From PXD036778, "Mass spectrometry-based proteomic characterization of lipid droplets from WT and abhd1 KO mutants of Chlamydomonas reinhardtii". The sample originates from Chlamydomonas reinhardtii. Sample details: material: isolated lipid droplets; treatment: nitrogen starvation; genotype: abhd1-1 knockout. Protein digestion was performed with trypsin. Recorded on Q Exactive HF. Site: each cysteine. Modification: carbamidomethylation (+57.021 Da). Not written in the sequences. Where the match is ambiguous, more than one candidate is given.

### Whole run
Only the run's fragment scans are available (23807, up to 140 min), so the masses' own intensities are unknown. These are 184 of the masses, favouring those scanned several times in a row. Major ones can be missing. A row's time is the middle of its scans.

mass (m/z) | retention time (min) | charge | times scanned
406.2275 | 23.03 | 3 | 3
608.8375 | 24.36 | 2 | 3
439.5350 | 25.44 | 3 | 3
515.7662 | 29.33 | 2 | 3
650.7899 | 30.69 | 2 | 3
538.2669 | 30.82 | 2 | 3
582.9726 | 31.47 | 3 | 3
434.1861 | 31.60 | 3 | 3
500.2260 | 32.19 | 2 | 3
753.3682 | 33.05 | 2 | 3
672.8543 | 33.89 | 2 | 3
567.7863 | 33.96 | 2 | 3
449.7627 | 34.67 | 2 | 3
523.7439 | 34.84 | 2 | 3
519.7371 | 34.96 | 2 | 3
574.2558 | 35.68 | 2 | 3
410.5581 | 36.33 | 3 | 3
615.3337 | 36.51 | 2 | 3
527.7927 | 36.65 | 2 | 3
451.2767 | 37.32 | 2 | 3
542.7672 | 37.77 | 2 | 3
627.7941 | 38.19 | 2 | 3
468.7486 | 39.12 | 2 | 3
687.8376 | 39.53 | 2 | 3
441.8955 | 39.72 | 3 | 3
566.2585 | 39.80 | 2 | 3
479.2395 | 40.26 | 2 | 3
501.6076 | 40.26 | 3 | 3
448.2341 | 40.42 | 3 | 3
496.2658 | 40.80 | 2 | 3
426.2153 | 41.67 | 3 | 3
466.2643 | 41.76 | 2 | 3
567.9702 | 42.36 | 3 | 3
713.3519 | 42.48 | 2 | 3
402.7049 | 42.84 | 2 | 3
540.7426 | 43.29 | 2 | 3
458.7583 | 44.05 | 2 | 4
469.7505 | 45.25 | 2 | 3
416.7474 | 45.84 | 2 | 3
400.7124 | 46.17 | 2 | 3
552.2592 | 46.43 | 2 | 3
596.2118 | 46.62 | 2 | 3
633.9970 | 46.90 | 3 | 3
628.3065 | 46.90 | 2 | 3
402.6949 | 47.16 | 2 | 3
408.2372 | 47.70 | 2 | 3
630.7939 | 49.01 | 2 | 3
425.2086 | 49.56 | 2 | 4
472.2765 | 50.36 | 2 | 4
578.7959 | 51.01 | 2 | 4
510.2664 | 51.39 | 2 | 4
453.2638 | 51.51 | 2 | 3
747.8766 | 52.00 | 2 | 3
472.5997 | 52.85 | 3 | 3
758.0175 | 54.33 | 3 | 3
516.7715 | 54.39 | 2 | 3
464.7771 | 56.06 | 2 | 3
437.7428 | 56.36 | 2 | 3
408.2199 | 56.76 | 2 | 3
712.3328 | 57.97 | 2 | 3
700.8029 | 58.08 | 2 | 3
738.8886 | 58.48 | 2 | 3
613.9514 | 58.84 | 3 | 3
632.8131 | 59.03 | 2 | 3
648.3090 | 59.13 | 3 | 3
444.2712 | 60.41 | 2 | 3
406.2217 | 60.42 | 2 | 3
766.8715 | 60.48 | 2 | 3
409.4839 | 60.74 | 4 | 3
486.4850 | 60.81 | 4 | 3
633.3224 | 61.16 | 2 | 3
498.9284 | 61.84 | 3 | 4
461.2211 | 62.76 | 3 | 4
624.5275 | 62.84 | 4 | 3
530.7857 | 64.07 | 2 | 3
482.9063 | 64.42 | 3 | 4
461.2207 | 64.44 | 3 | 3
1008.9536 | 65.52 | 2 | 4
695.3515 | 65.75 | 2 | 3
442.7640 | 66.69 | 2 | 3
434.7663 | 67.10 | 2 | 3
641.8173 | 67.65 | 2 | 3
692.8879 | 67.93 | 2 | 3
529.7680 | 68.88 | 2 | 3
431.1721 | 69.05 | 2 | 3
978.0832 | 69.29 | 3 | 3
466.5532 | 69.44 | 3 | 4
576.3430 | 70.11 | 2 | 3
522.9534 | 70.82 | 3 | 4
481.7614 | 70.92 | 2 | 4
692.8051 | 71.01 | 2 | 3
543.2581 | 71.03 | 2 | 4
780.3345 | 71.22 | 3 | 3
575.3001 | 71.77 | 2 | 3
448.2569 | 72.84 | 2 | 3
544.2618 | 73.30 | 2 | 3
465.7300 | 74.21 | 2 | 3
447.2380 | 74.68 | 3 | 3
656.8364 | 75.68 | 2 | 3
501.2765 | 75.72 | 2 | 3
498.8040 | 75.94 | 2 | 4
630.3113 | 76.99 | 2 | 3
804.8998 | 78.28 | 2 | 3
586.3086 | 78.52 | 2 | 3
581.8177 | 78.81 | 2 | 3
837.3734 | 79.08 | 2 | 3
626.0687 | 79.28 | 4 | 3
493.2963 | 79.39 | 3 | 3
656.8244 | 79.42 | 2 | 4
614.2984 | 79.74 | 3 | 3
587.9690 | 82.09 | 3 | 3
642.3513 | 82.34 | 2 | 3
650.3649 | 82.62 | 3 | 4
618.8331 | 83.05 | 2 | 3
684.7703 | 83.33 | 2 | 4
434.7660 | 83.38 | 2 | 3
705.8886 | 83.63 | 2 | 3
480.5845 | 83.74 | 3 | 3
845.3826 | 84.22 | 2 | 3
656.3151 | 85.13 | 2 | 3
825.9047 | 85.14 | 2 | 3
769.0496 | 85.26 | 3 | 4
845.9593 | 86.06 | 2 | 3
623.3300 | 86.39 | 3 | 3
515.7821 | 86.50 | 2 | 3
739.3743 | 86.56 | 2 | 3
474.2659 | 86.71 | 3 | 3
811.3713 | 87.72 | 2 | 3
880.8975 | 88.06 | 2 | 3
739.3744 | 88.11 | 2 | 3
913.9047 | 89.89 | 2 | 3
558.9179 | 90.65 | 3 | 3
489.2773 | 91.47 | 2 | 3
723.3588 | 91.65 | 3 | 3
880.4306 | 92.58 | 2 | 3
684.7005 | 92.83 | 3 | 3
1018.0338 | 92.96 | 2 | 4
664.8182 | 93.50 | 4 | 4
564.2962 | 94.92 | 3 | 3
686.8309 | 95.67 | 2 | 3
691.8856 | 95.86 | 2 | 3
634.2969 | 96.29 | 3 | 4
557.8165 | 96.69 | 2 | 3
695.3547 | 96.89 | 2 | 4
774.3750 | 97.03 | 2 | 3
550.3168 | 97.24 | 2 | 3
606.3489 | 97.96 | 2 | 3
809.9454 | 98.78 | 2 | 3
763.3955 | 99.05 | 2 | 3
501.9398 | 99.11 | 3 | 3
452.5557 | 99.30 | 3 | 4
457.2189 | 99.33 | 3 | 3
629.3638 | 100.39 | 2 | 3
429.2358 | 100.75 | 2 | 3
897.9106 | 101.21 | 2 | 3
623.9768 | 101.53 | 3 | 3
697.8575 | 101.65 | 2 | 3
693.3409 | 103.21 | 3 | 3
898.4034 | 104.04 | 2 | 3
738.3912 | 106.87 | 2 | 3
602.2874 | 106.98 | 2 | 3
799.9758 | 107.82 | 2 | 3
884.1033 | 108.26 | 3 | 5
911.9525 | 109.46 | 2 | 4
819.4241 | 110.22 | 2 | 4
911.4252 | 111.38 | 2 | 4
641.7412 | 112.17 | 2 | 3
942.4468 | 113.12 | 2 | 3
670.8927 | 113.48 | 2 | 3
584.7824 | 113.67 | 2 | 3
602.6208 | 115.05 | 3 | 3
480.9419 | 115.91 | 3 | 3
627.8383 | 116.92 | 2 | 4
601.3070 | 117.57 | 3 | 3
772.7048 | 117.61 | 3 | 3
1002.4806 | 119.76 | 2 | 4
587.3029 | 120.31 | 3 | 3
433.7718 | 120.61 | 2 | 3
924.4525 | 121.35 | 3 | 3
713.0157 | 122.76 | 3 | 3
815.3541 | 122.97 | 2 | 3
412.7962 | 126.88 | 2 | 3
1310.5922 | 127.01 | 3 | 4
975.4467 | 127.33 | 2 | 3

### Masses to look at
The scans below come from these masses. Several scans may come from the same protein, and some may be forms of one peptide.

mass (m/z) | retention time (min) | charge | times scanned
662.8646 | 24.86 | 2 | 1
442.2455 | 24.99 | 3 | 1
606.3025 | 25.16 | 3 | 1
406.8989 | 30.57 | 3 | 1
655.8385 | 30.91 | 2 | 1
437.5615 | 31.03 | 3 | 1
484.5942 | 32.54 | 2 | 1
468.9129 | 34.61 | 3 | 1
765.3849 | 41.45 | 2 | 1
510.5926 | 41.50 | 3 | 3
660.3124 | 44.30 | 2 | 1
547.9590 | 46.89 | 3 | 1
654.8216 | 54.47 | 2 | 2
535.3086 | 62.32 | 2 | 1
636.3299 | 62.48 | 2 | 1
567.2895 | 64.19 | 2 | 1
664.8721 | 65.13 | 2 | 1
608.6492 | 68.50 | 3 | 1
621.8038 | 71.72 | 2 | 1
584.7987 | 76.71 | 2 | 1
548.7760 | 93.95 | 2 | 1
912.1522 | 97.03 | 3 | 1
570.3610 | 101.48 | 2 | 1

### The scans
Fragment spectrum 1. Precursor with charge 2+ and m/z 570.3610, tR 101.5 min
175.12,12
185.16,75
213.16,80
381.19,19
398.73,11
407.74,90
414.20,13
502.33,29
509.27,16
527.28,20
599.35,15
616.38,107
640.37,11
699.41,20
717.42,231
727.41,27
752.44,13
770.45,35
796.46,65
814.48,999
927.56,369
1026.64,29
Explained peaks: 175.12: y1 +R, 502.33: y4 +TLI, 616.38: y5 +N, 717.42: y6 +T, 814.48: y7 +P, 407.74: y7++, 927.56: y8 +L, 1026.64: y9 +V, 213.16: b2 +LV, 599.35: y5-NH3, 699.41: y6-H2O, 796.46: y7-H2O, 398.73: y7-H2O++, 185.16: a2, 414.20: int PTNT, 527.28: int PTNTL, 640.37: int PTNTLI
Likeliest peptide: LVLPTNTLIR, near certain
Protein: cytochrome-c oxidase (cox2b, Q9AU02)

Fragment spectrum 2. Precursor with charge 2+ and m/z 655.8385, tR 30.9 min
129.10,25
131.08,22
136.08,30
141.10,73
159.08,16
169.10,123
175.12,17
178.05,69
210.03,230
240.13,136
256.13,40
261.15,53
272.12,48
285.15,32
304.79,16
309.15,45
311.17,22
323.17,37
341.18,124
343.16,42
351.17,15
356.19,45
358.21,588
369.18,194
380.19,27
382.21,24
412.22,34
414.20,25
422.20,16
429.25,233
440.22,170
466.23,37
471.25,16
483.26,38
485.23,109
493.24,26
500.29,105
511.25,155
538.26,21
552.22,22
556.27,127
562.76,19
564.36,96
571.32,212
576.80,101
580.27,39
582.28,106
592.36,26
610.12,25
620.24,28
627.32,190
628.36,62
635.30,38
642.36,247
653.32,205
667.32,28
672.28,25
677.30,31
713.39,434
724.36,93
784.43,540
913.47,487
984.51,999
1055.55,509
Explained peaks: 261.15: y2 +NK, 358.21: y3 +P, 429.25: y4 +A, 500.29: y5 +A, 571.32: y6 +A, 642.36: y7 +A, 713.39: y8 +A, 784.43: y9 +A, 913.47: y10 +E, 984.51: y11 +A, 1055.55: y12 +A, 576.80: y13++ +P, 159.08: b2 +SA, 256.13: b3 +P, 129.10: y1-H2O, 341.18: y3-NH3, 412.22: y4-NH3, 483.26: y5-NH3, 309.15: b4-H2O, 380.19: b5-H2O, 580.27: b7-H2O, 131.08: a2, 141.10: int AP-CO, 169.10: int AP, 240.13: int APA, 272.12: int AAE, 285.15: int AAAA, 311.17: int APAA, 343.16: int AAEA, 369.18: int PAAE, 440.22: int PAAEA, 511.25: int PAAEAA
Likeliest peptide: SAPAAEAAAAAAPNK, near certain
Protein: dolichyl-diphosphooligosaccharide--protein glycotransferase (CHLRE_07g330100v5, A0A2K3DJV9)

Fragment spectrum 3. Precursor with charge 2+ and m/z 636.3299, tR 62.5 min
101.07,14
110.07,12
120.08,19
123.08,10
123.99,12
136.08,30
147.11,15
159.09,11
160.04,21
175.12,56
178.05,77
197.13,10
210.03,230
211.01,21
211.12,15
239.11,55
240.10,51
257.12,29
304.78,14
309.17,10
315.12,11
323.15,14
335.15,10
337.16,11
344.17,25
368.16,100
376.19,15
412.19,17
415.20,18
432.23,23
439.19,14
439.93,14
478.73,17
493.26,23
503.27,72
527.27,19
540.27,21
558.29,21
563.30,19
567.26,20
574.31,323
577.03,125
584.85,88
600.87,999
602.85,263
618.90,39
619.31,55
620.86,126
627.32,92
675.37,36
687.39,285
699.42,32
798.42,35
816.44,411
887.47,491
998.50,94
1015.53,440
Explained peaks: 175.12: y1 +R, 432.23: y3 +AW, 503.27: y4 +A, 574.31: y5 +A, 687.39: y6 +L, 816.44: y7 +E, 887.47: y8 +A, 1015.53: y9 +Q, 257.12: b2 +QQ, 344.17: y2-NH3, 415.20: y3-NH3, 998.50: y9-NH3, 239.11: b2-H2O, 240.10: b2-NH3, 368.16: b3-NH3, 439.19: b4-NH3, 567.26: b5-H2O, 101.07: a1, 627.32: precursor-H2O++, 159.09: imm(W)
Likeliest peptide: QQQAELAAAWR, near certain
Protein: Endonuclease/exonuclease/phosphatase domain-containing protein (CHLRE_17g733950v5, A0A2K3CR77)

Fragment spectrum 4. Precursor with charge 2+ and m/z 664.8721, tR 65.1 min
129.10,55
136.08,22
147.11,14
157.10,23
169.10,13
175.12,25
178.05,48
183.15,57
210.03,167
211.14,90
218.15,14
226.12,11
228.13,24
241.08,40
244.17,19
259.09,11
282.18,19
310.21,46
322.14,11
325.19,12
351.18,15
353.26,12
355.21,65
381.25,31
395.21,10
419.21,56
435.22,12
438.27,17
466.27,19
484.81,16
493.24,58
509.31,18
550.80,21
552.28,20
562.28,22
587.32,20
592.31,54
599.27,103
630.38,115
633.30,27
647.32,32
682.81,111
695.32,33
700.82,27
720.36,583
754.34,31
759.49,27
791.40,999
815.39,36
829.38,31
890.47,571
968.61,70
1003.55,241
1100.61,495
Explained peaks: 493.24: y5, 592.31: y6 +V, 720.36: y8 +GA, 791.40: y9 +A, 890.47: y10 +V, 1003.55: y11 +L, 1100.61: y12 +P, 550.80: y12++, 157.10: b2 +GV, 228.13: b3 +A, 325.19: b4 +P, 438.27: b5 +L, 129.10: a2, 169.10: int AP, 183.15: int PL-CO, 211.14: int PL, 282.18: int APL, 310.21: int PLV, 381.25: int VAPL
Likeliest peptide: GVAPLVAGAVSSSRG selected as M+1, near certain
Protein: Amine oxidase domain-containing protein (CHLRE_16g686400v5, A0A2K3CUP7)

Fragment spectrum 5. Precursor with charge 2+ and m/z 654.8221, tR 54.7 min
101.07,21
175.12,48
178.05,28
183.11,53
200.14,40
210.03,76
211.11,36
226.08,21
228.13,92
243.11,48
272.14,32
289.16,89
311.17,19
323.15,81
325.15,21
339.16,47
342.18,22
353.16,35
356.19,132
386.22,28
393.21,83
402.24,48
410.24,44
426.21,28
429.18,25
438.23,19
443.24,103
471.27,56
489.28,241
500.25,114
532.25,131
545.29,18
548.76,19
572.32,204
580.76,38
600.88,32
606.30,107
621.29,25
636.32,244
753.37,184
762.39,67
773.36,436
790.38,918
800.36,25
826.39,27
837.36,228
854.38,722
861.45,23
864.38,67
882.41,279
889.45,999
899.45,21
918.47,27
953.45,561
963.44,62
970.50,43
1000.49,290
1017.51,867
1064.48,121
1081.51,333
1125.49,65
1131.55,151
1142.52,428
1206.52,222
Explained peaks: 175.12: y1 +R, 289.16: y2 +N, 402.24: y3 +I, 489.28: y4 +S, 636.32: y5 +M[Oxidation], 854.38: y6 +W[Dioxidation], 953.45: y7 +V, 1081.51: y8 +Q, 228.13: b2 +LN, 356.19: b3 +Q, 272.14: y2-NH3, 471.27: y4-H2O, 572.32: y5-CH4SO, 790.38: y6-CH4SO, 837.36: y6-NH3, 889.45: y7-CH4SO, 1017.51: y8-CH4SO, 1064.48: y8-NH3, 532.25: y8-H2O++, 1131.55: y9-CH4SO, 211.11: b2-NH3, 339.16: b3-NH3, 438.23: b4-NH3, 200.14: a2, 342.18: int NQV, 101.07: imm(Q)
Likeliest peptide: LNQVW[Dioxidation]M[Oxidation]SINR, very likely
Protein: cytochrome-c oxidase (cox2b, Q9AU02)

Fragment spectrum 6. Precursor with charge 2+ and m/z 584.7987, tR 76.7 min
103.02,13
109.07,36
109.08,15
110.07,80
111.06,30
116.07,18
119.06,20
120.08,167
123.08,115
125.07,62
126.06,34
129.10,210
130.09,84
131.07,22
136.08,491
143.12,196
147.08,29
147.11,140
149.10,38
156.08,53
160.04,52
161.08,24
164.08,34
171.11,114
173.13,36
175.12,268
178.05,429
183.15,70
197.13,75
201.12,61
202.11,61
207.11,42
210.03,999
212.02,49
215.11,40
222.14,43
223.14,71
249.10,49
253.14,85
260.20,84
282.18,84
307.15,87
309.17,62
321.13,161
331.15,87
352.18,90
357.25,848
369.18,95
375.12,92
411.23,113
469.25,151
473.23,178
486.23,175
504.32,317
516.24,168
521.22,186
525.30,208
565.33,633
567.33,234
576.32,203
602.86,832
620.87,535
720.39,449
Explained peaks: 147.11: y1 +K, 260.20: y2 +I, 357.25: y3 +P, 504.32: y4 +F, 720.39: y6 +SE, 171.11: b2 +VA, 129.10: y1-H2O, 130.09: y1-NH3, 143.12: a2, 120.08: imm(F), 136.08: imm(Y)
Likeliest peptide: VAYDSEFPIK, near certain
Protein: Uncharacterized protein (CHLRE_16g678000v5, A0A2K3CV95)

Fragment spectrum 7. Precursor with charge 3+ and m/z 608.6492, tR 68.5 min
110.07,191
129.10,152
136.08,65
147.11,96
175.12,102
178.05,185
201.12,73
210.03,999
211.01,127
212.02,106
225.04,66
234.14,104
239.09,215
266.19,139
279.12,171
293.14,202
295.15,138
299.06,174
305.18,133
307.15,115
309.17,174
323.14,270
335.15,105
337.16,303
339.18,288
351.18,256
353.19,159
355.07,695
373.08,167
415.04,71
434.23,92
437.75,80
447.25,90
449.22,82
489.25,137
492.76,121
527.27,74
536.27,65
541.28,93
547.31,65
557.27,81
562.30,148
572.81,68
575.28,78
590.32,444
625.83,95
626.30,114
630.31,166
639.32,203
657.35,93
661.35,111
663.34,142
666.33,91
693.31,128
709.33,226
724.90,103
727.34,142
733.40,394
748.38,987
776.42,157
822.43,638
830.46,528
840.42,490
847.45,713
Explained peaks: 147.11: y1 +K, 234.14: y2 +S, 305.18: y3 +A, 434.23: y4 +E, 547.31: y5 +L, 661.35: y6 +N, 748.38: y7 +S, 847.45: y8 +V, 492.76: y9++ +H, 724.90: y13++, 626.30: b5, 727.34: b6 +T, 840.42: b7 +I, 489.25: b8++ +H, 639.32: b11++ +VSN, 129.10: y1-H2O, 562.30: b5-CH4SO, 663.34: b6-CH4SO, 709.33: b6-H2O, 822.43: b7-H2O, 630.31: b11-H2O++, 110.07: imm(H)
Likeliest peptide: M[Oxidation]LDHLTIHVSNLEASK, near certain
Protein: VOC domain-containing protein (CHLRE_07g325728v5, A0A2K3DJD6)

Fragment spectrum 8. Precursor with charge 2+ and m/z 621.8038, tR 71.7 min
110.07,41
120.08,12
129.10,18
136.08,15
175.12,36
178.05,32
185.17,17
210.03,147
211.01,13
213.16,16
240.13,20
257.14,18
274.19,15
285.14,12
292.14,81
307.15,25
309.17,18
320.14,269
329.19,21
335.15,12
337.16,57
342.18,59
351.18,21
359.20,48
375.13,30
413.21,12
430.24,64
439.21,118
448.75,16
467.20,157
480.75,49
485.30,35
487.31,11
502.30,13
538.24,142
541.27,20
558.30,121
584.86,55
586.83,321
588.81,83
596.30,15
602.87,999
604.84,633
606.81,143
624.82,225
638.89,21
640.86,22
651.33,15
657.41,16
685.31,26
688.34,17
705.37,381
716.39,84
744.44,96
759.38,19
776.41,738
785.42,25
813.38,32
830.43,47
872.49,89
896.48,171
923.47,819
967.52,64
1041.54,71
Explained peaks: 175.12: y1 +R, 359.20: y3 +PS, 430.24: y4 +A, 558.30: y5 +Q, 705.37: y6 +F, 776.41: y7 +A, 923.47: y8 +F, 320.14: b3 +[Gln->pyro-Glu]-QAH, 467.20: b4 +F, 538.24: b5 +A, 685.31: b6 +F, 342.18: y3-NH3, 413.21: y4-NH3, 541.27: y5-NH3, 688.34: y6-NH3, 759.38: y7-NH3, 292.14: a3, 439.21: a4, 257.14: int HF-CO, 285.14: int HF, 110.07: imm(H), 120.08: imm(F)
Likeliest peptide: [Gln->pyro-Glu]-QAHFAFQAPSR, near certain
Protein: VOC domain-containing protein (CHLRE_07g325728v5, A0A2K3DJD6)

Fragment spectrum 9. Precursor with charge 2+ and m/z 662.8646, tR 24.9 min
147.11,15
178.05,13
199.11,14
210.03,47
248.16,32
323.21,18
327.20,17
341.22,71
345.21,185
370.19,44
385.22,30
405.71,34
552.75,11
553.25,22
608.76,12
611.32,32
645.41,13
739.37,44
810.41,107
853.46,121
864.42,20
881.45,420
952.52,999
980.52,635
Explained peaks: 147.11: y1 +K, 248.16: y2 +T, 345.21: y3 +P, 385.22: b3 +RVE, 611.32: b5 +PE, 739.37: b6 +Q, 370.19: b6++, 810.41: b7 +A, 405.71: b7++, 881.45: b8 +A, 980.52: b9 +V, 327.20: y3-H2O, 864.42: b8-NH3, 853.46: a8, 952.52: a9, 199.11: int PT
Likeliest peptide: RVEPEQAAVPTK, near certain
Protein: Mitochondrial pyruvate carrier (CHLRE_02g113100v5, A8I311)

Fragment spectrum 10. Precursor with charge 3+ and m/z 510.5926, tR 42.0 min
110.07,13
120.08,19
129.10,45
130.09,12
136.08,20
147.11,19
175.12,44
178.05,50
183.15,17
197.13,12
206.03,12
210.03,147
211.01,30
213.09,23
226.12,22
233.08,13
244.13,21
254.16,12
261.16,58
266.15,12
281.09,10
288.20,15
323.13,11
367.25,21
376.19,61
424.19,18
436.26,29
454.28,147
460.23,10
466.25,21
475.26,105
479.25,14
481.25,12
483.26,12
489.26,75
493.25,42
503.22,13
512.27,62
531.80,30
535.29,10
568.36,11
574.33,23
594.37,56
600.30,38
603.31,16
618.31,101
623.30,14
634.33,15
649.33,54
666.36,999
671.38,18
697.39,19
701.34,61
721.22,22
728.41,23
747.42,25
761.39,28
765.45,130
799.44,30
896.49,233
Explained peaks: 147.11: y1 +K, 261.16: y2 +N, 376.19: y3 +D, 489.26: y4 +I, 618.31: y5 +E, 254.16: b2 +RP, 367.25: b3 +L, 454.28: b4 +S, 666.36: b6 +PD, 129.10: y1-H2O, 130.09: y1-NH3, 244.13: y2-NH3, 600.30: y5-H2O, 701.34: y6-CH4SO, 175.12: b3-H2O++, 436.26: b4-H2O, 649.33: b6-NH3, 747.42: b7-H2O, 213.09: int PD
Likeliest peptide: RPLSPDVM[Oxidation]EIDNK, near certain
Protein: Uncharacterized protein (CHLRE_01g020350v5, A8HPU2)

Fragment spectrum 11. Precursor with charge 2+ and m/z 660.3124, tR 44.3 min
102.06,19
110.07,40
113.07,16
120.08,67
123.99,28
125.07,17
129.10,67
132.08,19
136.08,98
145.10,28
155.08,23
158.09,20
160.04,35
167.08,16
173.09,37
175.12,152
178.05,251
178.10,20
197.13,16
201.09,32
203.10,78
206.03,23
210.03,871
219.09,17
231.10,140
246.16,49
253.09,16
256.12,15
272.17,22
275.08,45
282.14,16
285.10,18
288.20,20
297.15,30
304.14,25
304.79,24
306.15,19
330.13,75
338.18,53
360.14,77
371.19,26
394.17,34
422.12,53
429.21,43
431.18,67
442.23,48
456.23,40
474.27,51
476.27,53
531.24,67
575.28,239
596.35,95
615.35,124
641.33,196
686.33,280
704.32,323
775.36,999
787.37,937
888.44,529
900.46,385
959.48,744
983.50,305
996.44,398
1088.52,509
Explained peaks: 175.12: y1 +R, 246.16: y2 +A, 575.28: y5 +AEE, 704.32: y6 +E, 775.36: y7 +A, 888.44: y8 +L, 959.48: y9 +A, 1088.52: y10 +E, 231.10: b2 +TE, 360.14: b3 +E, 431.18: b4 +A, 158.09: y1-NH3, 203.10: a2, 173.09: int EA-CO, 201.09: int EA, 330.13: int EEA, 102.06: imm(E)
Likeliest peptide: TEEALAEAEEAR selected as M+1, near certain
Protein: Uncharacterized protein (CHLRE_02g106300v5, A0A2K3E2N9)

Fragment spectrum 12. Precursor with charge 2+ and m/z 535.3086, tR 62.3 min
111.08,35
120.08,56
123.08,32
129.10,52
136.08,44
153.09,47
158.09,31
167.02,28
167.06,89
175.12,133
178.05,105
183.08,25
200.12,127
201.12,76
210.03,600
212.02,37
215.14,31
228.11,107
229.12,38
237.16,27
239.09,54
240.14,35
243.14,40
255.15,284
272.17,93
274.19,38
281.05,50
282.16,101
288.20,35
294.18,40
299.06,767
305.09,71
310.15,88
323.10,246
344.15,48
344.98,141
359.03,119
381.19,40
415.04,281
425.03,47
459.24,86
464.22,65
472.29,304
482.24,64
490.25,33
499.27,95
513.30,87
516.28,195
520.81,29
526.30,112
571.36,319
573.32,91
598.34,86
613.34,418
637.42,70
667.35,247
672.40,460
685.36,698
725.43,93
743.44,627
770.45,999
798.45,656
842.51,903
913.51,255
Explained peaks: 175.12: y1 +R, 272.17: y2 +P, 472.29: y4 +SL, 598.34: b6, 685.36: b7 +S, 798.45: b8 +L, 158.09: y1-NH3, 255.15: y2-NH3, 667.35: b7-H2O, 770.45: a8, 526.30: precursor-H2O++
Likeliest peptide: AP[Oxidation]SRIGSLPR, long shot; or GLDRKDIPR, long shot
Another sequence also explains some of the peaks.
Protein: Vacuolar protein sorting-associated protein 13 VPS13 adaptor binding domain-containing protein (CHLRE_10g441650v5, A0A2K3DAJ8), if the peptide is right

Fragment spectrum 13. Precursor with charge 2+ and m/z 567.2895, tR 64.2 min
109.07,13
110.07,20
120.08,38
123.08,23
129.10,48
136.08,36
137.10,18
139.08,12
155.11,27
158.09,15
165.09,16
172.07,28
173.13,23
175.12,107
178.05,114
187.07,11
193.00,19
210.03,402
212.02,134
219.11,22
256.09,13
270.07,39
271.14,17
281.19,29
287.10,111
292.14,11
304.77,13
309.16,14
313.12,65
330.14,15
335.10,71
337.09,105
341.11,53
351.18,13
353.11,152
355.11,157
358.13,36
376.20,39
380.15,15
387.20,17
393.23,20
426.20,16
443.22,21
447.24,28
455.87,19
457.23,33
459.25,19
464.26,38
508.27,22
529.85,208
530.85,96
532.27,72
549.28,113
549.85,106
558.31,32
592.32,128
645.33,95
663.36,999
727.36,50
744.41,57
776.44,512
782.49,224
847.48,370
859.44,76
Explained peaks: 175.12: y1 +R, 393.23: y3 +FA, 464.26: y4 +A, 592.32: y5 +Q, 663.36: y6 +A, 776.44: y7 +I, 847.48: y8 +A, 172.07: b2 +GN, 287.10: b3 +D, 358.13: b4 +A, 158.09: y1-NH3, 376.20: y3-NH3, 447.24: y4-NH3, 270.07: b3-NH3, 341.11: b4-NH3, 330.14: a4, 187.07: int DA, 219.11: int AF, 271.14: int AQA, 120.08: imm(F)
Likeliest peptide: GNDAIAQAFAR, near certain
Protein: Uncharacterized protein (CHLRE_02g106300v5, A0A2K3E2N9)

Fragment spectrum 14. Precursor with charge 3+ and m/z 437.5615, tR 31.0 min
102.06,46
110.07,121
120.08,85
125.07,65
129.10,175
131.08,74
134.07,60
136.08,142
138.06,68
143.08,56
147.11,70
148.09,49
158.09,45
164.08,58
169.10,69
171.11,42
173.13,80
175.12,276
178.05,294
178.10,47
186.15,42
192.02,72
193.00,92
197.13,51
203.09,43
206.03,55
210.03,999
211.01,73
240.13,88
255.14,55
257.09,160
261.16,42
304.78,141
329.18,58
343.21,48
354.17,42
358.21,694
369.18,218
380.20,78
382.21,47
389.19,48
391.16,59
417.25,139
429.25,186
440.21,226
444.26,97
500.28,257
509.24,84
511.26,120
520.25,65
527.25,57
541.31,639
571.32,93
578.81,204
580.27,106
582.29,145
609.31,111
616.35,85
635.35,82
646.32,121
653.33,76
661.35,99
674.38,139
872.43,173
Same neutral mass as scan 2, at another charge and at about the same time. Shared peaks include that scan's y2, y3, y4, y5 and y6.
Explained peaks: 147.11: y1 +K, 261.16: y2 +N, 131.08: y2++, 358.21: y3 +P, 429.25: y4 +A, 500.28: y5 +A, 571.32: y6 +A, 527.25: b6, 129.10: y1-H2O, 509.24: b6-H2O, 580.27: b7-H2O, 102.06: imm(E)
Likeliest peptide: SAPAAEAAAAAAPNK, near certain
Protein: dolichyl-diphosphooligosaccharide--protein glycotransferase (CHLRE_07g330100v5, A0A2K3DJV9)

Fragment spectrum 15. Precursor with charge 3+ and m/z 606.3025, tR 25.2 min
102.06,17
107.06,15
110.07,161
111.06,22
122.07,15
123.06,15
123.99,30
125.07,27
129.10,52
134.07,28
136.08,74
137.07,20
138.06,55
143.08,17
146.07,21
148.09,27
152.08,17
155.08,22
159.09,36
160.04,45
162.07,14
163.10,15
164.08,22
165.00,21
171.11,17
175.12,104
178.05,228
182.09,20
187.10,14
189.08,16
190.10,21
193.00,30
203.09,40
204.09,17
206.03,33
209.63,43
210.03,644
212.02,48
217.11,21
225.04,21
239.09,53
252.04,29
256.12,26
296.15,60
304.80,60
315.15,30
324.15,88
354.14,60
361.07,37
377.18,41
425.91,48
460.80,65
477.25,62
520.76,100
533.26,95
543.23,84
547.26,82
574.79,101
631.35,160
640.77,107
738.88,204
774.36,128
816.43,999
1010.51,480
Explained peaks: 175.12: y1 +R, 631.35: y5, 816.43: y7 +GQ, 477.25: y8++ +H, 1010.51: y9 +G, 324.15: b2 +HW, 738.88: y14-NH3++, 296.15: a2, 171.11: int GL, 315.15: int WQ, 110.07: imm(H), 159.09: imm(W)
Likeliest peptide: HWQGQGLGHGQQQTVR, very likely
Protein: Uncharacterized protein (CHLRE_03g196700v5, A0A2K3DYQ2)

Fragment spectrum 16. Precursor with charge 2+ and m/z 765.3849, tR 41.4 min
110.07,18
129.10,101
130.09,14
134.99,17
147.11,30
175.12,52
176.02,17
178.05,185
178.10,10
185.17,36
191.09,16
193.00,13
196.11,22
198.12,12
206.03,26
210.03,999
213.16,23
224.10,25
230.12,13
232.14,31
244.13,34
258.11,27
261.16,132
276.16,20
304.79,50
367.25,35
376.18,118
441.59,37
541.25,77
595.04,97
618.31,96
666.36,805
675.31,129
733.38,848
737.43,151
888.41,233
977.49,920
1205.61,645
Same neutral mass as scan 10, at another charge. Shared peaks include that scan's b3, b6, y1, y2, y3 and y5.
Explained peaks: 147.11: y1 +K, 261.16: y2 +N, 376.18: y3 +D, 618.31: y5 +EI, 367.25: b3 +RPL, 666.36: b6 +SPD, 129.10: y1-H2O, 130.09: y1-NH3, 244.13: y2-NH3
Likeliest peptide: RPLSPDVM[Oxidation]EIDNK, near certain
Protein: Uncharacterized protein (CHLRE_01g020350v5, A8HPU2)

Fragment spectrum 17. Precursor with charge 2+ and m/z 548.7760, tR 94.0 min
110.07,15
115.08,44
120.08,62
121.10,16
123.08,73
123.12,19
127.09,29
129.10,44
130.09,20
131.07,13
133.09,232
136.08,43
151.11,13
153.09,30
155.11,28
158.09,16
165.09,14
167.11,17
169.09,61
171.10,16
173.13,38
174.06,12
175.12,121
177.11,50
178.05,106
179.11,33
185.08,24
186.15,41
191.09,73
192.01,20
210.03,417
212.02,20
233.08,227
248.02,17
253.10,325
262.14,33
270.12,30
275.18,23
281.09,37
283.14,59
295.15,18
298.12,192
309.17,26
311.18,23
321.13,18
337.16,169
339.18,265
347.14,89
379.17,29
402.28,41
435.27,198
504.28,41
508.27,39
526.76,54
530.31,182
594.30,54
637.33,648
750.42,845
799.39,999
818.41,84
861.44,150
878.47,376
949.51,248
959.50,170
Explained peaks: 175.12: y1 +R, 435.27: y3 +LF, 637.33: y5 +SD, 750.42: y6 +L, 878.47: y7 +Q, 949.51: y8 +A, 347.14: b3 +M[Oxidation]AQ, 158.09: y1-NH3, 861.44: y7-NH3, 283.14: b3-CH4SO, 191.09: a2, 120.08: imm(F)
Likeliest peptide: M[Oxidation]AQLSDLFR, near certain
Protein: Endonuclease/exonuclease/phosphatase domain-containing protein (CHLRE_17g733950v5, A0A2K3CR77)

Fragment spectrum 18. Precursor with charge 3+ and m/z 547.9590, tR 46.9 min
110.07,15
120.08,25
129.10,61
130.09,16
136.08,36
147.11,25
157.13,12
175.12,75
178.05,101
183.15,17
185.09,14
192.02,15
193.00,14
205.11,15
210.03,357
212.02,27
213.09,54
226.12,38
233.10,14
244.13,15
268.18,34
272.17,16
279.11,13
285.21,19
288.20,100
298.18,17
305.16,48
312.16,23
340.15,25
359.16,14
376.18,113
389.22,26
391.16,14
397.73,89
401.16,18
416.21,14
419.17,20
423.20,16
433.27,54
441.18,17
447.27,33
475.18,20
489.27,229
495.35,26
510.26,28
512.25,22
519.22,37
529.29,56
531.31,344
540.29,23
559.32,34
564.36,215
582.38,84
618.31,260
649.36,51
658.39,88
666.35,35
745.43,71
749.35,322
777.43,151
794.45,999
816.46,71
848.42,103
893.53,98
Compared with scan 10, this peptide measures about 112.10 Da heavier. The peaks in common include that scan's y1, y3, y4 and y5.
Explained peaks: 147.11: y1 +K, 376.18: y3 +DN, 489.27: y4 +I, 618.31: y5 +E, 749.35: y6 +M, 848.42: y7 +V, 285.21: b2 +KR, 495.35: b4 +PL, 582.38: b5 +S, 794.45: b7 +PD, 397.73: b7++, 893.53: b8 +V, 447.27: b8++, 129.10: y1-H2O, 130.09: y1-NH3, 244.13: y2-NH3, 359.16: y3-NH3, 268.18: b2-NH3, 564.36: b5-H2O, 777.43: b7-NH3, 389.22: b7-NH3++, 185.09: int SP, 213.09: int PD, 298.18: int PLS, 312.16: int PDV, 510.26: int PLSPD
Likeliest peptide: KRPLSPDVMEIDNK, near certain
Protein: Uncharacterized protein (CHLRE_01g020350v5, A8HPU2)

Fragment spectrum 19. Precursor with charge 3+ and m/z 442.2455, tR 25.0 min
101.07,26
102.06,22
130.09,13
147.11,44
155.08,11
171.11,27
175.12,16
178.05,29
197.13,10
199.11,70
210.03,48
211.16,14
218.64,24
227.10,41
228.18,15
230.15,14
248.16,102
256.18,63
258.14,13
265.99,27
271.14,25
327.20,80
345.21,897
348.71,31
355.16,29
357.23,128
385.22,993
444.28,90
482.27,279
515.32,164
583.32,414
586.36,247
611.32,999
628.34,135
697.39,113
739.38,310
The same neutral mass as scan 9, at another charge and at about the same time. The peaks in common include that scan's b3, b5, b6, y1, y2 and y3.
Explained peaks: 147.11: y1 +K, 248.16: y2 +T, 345.21: y3 +P, 444.28: y4 +V, 515.32: y5 +A, 586.36: y6 +A, 256.18: b2 +RV, 385.22: b3 +E, 482.27: b4 +P, 611.32: b5 +E, 739.38: b6 +Q, 130.09: y1-NH3, 230.15: y2-H2O, 327.20: y3-H2O, 697.39: y7-NH3, 348.71: y7-H2O++, 228.18: a2, 357.23: a3, 583.32: a5, 171.11: int AV, 197.13: int VP, 199.11: int PT, 227.10: int EP, 271.14: int QAA, 355.16: int PEQ, 101.07: imm(Q), 102.06: imm(E)
Likeliest peptide: RVEPEQAAVPTK, near certain
Protein: Mitochondrial pyruvate carrier (CHLRE_02g113100v5, A8I311)

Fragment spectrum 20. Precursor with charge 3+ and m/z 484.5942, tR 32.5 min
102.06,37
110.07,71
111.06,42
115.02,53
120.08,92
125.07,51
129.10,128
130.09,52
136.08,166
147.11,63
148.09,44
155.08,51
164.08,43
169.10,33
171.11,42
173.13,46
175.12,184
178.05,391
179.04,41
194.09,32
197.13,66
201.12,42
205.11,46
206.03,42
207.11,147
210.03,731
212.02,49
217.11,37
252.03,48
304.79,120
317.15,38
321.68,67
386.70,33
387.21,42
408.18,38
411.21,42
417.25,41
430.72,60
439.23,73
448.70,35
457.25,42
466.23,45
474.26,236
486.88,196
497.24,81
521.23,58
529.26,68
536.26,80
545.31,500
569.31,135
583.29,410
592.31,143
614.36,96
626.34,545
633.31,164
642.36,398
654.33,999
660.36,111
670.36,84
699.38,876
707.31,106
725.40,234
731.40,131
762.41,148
Explained peaks: 175.12: y1 +R, 417.25: y3 +LE, 474.26: y4 +G, 545.31: y5 +A, 642.36: y6 +P, 321.68: y6++, 699.38: y7 +G, 583.29: b7, 654.33: b8 +A, 626.34: a8, 102.06: imm(E)
Likeliest peptide: RPGGSAGAVGPAGLER, near certain
Protein: Uncharacterized protein (CHLRE_10g459950v5, A0A2K3DBT8)

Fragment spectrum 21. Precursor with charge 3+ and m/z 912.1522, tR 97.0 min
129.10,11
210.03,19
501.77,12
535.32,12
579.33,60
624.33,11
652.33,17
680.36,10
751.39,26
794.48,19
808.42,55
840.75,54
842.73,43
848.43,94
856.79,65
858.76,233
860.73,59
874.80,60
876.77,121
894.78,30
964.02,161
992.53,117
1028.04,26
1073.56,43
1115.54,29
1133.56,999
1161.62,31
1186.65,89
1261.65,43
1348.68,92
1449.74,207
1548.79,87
Explained peaks: 579.33: y5, 848.43: y8 +PGD, 1133.56: y11 +PST, 1261.65: y12 +K, 1348.68: y13 +S, 1449.74: y14 +T, 1548.79: y15 +V, 964.02: y19++, 1028.04: y21++ +AG, 1161.62: y24++ +GPL, 680.36: b7, 751.39: b8 +A, 808.42: b9 +G, 1073.56: b12 +PPA, 1186.65: b13 +L, 992.53: b21++, 1115.54: y11-H2O
Likeliest peptide: VPESGPLAGPPALVTSKPSTPGDYAAVR, very likely
Protein: Cytochrome c peroxidase, mitochondrial (CHLRE_09g401886v5, A0A2K3DF40)

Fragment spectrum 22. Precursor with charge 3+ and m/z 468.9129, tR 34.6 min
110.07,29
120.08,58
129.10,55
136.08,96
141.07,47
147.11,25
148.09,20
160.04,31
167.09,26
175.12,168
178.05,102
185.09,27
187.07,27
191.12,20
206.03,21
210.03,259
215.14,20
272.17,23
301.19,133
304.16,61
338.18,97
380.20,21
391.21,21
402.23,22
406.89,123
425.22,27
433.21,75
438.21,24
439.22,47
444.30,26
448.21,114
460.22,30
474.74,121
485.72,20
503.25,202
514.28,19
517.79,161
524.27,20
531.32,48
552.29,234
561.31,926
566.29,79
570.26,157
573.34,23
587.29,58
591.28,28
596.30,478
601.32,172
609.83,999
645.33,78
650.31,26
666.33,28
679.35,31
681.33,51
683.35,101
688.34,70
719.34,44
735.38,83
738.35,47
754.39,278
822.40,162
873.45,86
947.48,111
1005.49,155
Explained peaks: 175.12: y1 +R, 517.79: y8++, 561.31: y9++ +S, 609.83: y10++ +P, 406.89: y10+++, 187.07: b2 +AD, 601.32: y10-NH3++, 185.09: int PS, 391.21: int SFR, 688.34: int PSFRAE, 120.08: imm(F)
Likeliest peptide: ADPSFRAELKDR, very likely
Protein: cytochrome-c oxidase (cox2b, Q9AU02)

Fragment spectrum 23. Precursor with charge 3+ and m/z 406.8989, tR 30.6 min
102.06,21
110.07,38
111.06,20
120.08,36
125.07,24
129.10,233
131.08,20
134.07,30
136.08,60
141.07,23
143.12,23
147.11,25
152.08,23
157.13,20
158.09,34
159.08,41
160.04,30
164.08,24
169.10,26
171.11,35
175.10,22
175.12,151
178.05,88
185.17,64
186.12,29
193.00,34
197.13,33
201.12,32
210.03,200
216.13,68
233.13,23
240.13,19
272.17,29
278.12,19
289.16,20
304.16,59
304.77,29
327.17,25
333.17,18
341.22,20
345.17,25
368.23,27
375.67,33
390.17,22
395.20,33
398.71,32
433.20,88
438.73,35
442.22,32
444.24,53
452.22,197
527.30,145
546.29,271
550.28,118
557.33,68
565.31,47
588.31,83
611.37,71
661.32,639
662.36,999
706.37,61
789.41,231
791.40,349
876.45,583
Explained peaks: 175.12: y1 +R, 289.16: y2 +N, 452.22: y3 +Y, 565.31: y4 +L, 662.36: y5 +P, 791.40: y6 +E, 557.33: b5, 158.09: y1-NH3, 185.17: a2, 327.17: int SKE-H2O, 345.17: int SKE, 444.24: int VSKE, 102.06: imm(E), 136.08: imm(Y)
Likeliest peptide: LVSKEPLYNR, near certain
Protein: Tyrosine specific protein phosphatases domain-containing protein (CHLRE_01g018100v5, A0A2K3E628)

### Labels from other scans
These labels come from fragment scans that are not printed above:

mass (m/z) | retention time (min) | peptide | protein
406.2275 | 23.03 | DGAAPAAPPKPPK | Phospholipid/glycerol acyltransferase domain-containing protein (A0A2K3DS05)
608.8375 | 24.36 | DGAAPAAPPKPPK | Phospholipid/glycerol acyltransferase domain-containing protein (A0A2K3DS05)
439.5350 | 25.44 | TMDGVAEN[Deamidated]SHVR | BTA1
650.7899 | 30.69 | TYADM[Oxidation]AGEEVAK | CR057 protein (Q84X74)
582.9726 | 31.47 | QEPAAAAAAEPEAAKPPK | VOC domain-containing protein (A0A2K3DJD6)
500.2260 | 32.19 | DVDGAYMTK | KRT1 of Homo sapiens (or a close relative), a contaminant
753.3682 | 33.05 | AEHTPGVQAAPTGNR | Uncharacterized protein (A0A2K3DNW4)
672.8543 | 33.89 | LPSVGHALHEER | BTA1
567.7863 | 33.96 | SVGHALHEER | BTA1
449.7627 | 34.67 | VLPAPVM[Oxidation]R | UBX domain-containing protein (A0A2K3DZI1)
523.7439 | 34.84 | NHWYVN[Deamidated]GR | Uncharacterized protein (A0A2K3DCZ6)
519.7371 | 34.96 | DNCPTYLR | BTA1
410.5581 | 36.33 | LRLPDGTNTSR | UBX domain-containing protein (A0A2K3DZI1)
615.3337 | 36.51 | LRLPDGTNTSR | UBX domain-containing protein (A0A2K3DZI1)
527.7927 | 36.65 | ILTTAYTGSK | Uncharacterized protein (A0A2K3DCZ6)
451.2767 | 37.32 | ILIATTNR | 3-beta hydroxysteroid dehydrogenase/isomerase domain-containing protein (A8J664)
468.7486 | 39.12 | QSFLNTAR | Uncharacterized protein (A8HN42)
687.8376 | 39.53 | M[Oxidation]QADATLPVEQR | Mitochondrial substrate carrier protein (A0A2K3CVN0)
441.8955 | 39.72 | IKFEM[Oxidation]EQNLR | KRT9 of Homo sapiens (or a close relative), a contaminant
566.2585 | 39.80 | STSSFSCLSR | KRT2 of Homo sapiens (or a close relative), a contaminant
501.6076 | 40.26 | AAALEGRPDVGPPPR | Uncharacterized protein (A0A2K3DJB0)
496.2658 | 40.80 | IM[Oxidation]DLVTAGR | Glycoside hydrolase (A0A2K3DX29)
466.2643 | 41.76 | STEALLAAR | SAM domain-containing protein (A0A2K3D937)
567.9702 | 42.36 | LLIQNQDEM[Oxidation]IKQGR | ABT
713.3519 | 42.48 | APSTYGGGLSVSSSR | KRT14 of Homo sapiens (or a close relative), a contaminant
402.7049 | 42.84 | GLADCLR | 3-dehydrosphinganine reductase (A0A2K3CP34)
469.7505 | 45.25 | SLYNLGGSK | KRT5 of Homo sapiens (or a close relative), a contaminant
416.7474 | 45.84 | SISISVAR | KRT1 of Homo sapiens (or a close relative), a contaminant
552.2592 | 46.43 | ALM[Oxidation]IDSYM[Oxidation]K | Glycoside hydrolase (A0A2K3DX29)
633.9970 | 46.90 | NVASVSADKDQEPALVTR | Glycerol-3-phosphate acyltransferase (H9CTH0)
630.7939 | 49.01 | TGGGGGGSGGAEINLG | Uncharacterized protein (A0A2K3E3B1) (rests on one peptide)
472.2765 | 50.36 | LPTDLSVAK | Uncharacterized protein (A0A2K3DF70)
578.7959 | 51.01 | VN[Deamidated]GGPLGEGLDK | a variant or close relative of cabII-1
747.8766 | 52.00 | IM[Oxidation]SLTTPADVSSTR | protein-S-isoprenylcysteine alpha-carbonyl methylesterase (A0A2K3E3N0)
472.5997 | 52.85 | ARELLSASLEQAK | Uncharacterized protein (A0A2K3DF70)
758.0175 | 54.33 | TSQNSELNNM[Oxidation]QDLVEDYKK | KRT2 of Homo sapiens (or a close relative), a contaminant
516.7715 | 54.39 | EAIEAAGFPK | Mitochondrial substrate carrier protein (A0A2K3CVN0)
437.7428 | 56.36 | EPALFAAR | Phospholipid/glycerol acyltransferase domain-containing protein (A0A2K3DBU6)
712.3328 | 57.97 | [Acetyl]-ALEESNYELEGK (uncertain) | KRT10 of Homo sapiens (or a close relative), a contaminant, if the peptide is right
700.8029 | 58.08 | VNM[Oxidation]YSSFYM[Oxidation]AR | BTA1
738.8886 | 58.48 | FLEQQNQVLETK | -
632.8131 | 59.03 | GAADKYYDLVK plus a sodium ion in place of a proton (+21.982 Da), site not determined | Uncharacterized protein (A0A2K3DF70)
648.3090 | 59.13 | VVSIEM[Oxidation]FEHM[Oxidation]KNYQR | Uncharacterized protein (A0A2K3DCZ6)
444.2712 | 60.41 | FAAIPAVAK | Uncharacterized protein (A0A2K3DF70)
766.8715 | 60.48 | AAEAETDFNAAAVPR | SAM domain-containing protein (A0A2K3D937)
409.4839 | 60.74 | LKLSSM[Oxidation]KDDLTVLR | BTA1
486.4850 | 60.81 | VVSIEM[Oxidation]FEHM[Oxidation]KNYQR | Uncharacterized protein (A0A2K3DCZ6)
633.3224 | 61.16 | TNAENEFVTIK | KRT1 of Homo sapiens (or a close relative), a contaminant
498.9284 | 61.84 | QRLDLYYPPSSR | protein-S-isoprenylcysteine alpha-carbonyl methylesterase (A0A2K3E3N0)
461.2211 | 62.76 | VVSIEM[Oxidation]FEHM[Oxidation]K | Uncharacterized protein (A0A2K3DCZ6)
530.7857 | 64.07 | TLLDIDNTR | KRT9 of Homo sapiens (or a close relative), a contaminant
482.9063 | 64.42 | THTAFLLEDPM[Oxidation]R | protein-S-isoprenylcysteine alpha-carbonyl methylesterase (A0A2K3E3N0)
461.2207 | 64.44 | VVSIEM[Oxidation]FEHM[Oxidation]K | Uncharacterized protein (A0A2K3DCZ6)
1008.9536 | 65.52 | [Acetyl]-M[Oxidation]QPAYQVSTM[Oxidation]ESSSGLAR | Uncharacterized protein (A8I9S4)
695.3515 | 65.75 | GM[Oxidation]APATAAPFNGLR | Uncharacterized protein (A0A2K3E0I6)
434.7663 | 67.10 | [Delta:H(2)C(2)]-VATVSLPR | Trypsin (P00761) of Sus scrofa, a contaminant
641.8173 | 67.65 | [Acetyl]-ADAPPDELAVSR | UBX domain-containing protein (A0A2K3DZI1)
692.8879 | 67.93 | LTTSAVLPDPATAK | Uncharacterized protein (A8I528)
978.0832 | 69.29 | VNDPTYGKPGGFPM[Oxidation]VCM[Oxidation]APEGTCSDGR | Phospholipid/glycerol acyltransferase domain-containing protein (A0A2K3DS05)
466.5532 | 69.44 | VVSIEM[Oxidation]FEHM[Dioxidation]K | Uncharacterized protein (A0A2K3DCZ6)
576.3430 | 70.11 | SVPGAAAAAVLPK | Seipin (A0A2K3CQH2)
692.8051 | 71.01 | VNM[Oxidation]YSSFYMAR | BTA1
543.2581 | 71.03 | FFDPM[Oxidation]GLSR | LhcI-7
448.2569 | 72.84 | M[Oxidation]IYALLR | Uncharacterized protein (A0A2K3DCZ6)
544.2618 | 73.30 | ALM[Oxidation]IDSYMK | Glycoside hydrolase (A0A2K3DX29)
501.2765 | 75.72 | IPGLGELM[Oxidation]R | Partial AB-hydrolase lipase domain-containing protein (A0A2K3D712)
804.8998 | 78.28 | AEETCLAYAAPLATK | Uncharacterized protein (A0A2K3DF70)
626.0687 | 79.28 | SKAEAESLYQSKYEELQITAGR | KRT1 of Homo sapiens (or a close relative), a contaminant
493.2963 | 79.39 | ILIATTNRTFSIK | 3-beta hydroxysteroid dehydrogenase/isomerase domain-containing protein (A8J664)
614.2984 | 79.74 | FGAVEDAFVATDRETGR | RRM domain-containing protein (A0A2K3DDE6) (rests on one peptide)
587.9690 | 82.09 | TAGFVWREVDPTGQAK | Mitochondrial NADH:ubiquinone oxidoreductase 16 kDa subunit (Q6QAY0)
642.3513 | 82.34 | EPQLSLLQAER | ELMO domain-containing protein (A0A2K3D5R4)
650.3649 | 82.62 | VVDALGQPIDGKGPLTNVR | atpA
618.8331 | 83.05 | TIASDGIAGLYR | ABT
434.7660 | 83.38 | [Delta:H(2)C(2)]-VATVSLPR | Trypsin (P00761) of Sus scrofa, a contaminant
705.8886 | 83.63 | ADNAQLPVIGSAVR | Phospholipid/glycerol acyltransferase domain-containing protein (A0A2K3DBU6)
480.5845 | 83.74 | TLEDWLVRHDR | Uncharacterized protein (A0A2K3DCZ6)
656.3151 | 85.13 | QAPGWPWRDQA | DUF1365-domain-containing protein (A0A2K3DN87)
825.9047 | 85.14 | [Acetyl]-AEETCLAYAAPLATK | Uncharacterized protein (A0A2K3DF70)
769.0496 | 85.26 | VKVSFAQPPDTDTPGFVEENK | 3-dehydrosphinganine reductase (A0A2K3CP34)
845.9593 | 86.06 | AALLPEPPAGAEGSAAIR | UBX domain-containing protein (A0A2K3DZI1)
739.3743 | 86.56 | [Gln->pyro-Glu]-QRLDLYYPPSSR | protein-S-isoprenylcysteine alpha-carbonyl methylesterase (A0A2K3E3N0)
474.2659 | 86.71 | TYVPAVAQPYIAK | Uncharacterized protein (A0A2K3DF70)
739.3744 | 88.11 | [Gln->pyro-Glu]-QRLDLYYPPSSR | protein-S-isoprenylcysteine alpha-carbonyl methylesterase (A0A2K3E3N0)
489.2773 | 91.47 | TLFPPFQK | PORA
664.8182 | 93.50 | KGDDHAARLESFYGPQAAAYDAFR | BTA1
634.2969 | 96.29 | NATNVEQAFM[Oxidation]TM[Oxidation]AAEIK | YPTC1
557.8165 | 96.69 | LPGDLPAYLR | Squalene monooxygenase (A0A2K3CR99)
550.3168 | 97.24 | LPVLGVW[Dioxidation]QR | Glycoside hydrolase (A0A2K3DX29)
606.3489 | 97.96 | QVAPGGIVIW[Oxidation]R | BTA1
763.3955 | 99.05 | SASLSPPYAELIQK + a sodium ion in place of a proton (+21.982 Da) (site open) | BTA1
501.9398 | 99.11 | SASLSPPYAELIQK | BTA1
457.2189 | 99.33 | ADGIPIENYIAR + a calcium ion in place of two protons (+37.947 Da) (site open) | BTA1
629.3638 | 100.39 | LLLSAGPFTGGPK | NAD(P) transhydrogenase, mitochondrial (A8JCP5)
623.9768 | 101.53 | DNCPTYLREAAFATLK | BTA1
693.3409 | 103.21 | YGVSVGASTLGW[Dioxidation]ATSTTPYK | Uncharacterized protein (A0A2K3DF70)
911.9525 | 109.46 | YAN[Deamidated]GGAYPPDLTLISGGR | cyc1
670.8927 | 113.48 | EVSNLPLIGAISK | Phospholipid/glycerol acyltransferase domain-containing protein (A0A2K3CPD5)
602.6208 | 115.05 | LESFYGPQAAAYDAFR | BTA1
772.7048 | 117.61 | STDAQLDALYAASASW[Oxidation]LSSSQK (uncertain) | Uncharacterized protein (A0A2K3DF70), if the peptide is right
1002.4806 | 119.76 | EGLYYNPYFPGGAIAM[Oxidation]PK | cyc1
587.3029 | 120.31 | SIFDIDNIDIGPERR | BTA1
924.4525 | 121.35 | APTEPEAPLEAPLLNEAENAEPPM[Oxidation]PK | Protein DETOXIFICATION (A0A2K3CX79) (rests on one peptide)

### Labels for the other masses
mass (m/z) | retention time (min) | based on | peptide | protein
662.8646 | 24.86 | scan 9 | RVEPEQAAVPTK | Mitochondrial pyruvate carrier (A8I311)
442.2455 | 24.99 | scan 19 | RVEPEQAAVPTK | Mitochondrial pyruvate carrier (A8I311)
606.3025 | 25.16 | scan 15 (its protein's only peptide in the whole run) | HWQGQGLGHGQQQTVR | Uncharacterized protein (A0A2K3DYQ2) (rests on one peptide)
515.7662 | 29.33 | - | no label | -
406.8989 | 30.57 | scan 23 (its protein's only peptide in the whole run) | LVSKEPLYNR | Tyrosine specific protein phosphatases domain-containing protein (A0A2K3E628) (rests on one peptide)
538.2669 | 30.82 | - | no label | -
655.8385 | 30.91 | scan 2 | SAPAAEAAAAAAPNK | dolichyl-diphosphooligosaccharide--protein glycotransferase (A0A2K3DJV9)
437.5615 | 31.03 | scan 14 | SAPAAEAAAAAAPNK | dolichyl-diphosphooligosaccharide--protein glycotransferase (A0A2K3DJV9)
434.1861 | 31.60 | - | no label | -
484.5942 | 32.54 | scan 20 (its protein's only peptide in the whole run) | RPGGSAGAVGPAGLER | Uncharacterized protein (A0A2K3DBT8) (rests on one peptide)
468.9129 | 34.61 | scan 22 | ADPSFRAELKDR | cox2b
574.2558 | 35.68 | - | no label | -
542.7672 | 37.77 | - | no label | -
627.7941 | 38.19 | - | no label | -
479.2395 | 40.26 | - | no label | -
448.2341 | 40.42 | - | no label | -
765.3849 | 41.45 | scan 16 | RPLSPDVM[Oxidation]EIDNK | Uncharacterized protein (A8HPU2)
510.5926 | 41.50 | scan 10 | RPLSPDVM[Oxidation]EIDNK | Uncharacterized protein (A8HPU2)
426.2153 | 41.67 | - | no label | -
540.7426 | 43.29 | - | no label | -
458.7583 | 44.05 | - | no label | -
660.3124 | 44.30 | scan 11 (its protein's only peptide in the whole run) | TEEALAEAEEAR selected as M+1 | Uncharacterized protein (A0A2K3E2N9) (rests on one peptide)
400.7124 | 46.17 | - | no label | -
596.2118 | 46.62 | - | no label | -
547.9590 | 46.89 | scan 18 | KRPLSPDVMEIDNK | Uncharacterized protein (A8HPU2)
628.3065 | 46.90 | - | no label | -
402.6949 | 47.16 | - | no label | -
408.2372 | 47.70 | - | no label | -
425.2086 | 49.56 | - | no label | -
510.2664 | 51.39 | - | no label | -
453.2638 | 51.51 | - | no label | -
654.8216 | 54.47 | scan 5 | LNQVW[Dioxidation]M[Oxidation]SINR | cox2b
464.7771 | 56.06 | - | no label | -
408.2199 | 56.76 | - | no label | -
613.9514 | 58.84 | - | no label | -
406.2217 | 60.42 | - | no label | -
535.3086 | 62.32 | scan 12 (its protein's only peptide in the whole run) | AP[Oxidation]SRIGSLPR (only a guess) | Vacuolar protein sorting-associated protein 13 VPS13 adaptor binding domain-containing protein (A0A2K3DAJ8), if the peptide is right (rests on one peptide)
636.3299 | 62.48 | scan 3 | QQQAELAAAWR | Endonuclease/exonuclease/phosphatase domain-containing protein (A0A2K3CR77)
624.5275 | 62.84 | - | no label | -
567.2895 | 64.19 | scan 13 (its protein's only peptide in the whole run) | GNDAIAQAFAR | Uncharacterized protein (A0A2K3E2N9) (rests on one peptide)
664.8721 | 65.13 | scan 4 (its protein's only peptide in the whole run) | GVAPLVAGAVSSSRG selected as M+1 | Amine oxidase domain-containing protein (A0A2K3CUP7) (rests on one peptide)
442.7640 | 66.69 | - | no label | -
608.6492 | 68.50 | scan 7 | M[Oxidation]LDHLTIHVSNLEASK | VOC domain-containing protein (A0A2K3DJD6)
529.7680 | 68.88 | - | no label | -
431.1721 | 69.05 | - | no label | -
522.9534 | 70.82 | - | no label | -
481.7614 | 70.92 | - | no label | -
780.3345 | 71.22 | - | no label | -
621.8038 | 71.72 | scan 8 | [Gln->pyro-Glu]-QAHFAFQAPSR | VOC domain-containing protein (A0A2K3DJD6)
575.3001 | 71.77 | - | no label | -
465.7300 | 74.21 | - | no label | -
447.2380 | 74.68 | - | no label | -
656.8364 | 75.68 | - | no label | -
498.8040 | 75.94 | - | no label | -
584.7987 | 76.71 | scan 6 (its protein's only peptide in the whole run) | VAYDSEFPIK | Uncharacterized protein (A0A2K3CV95) (rests on one peptide)
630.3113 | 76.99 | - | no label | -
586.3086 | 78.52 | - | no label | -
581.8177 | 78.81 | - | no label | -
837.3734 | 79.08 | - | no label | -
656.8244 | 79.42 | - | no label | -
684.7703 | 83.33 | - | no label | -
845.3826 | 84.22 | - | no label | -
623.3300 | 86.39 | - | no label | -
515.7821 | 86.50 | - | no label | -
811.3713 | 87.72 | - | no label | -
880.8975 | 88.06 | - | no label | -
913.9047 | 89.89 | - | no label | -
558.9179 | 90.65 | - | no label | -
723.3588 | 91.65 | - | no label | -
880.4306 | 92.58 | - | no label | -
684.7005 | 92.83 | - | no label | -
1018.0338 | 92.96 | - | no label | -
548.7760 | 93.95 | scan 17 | M[Oxidation]AQLSDLFR | Endonuclease/exonuclease/phosphatase domain-containing protein (A0A2K3CR77)
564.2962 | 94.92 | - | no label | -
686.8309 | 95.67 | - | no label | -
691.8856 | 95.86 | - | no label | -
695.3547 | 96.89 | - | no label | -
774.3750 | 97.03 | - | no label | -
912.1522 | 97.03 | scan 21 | VPESGPLAGPPALVTSKPSTPGDYAAVR | Cytochrome c peroxidase, mitochondrial (A0A2K3DF40)
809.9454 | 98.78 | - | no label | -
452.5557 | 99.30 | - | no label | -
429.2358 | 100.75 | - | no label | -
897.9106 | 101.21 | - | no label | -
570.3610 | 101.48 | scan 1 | LVLPTNTLIR | cox2b
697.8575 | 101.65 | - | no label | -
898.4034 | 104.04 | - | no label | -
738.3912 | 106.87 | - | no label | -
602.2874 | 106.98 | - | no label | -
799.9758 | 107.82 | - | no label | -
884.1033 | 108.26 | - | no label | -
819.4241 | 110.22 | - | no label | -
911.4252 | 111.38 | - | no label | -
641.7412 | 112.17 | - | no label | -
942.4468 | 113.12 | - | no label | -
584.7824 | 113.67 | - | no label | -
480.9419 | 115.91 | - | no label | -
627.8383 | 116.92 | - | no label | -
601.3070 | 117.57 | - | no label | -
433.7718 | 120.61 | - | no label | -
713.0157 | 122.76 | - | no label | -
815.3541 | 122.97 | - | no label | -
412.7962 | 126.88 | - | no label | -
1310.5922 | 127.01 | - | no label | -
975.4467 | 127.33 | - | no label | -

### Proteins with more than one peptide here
- Scans 1, 5 and 22: 3 peptides of cytochrome-c oxidase (cox2b, Q9AU02). These scans cover residues 14-25, 66-75 and 103-112 of its 153 residues.
- Scans 3 and 17: 2 peptides of Endonuclease/exonuclease/phosphatase domain-containing protein (CHLRE_17g733950v5, A0A2K3CR77). These scans cover residues 204-212 and 216-226 of its 406 residues.
- Scans 7 and 8: 2 peptides of VOC domain-containing protein (CHLRE_07g325728v5, A0A2K3DJD6). These scans cover residues 1-16 and 76-86 of its 198 residues.
- Scans 10, 16 and 18: 2 peptides of Uncharacterized protein (CHLRE_01g020350v5, A8HPU2). These scans cover residues 72-85 of its 203 residues.
- Scans 11 and 13: 2 peptides of Uncharacterized protein (CHLRE_02g106300v5, A0A2K3E2N9). These scans cover residues 22-32 and 273-284 of its 337 residues.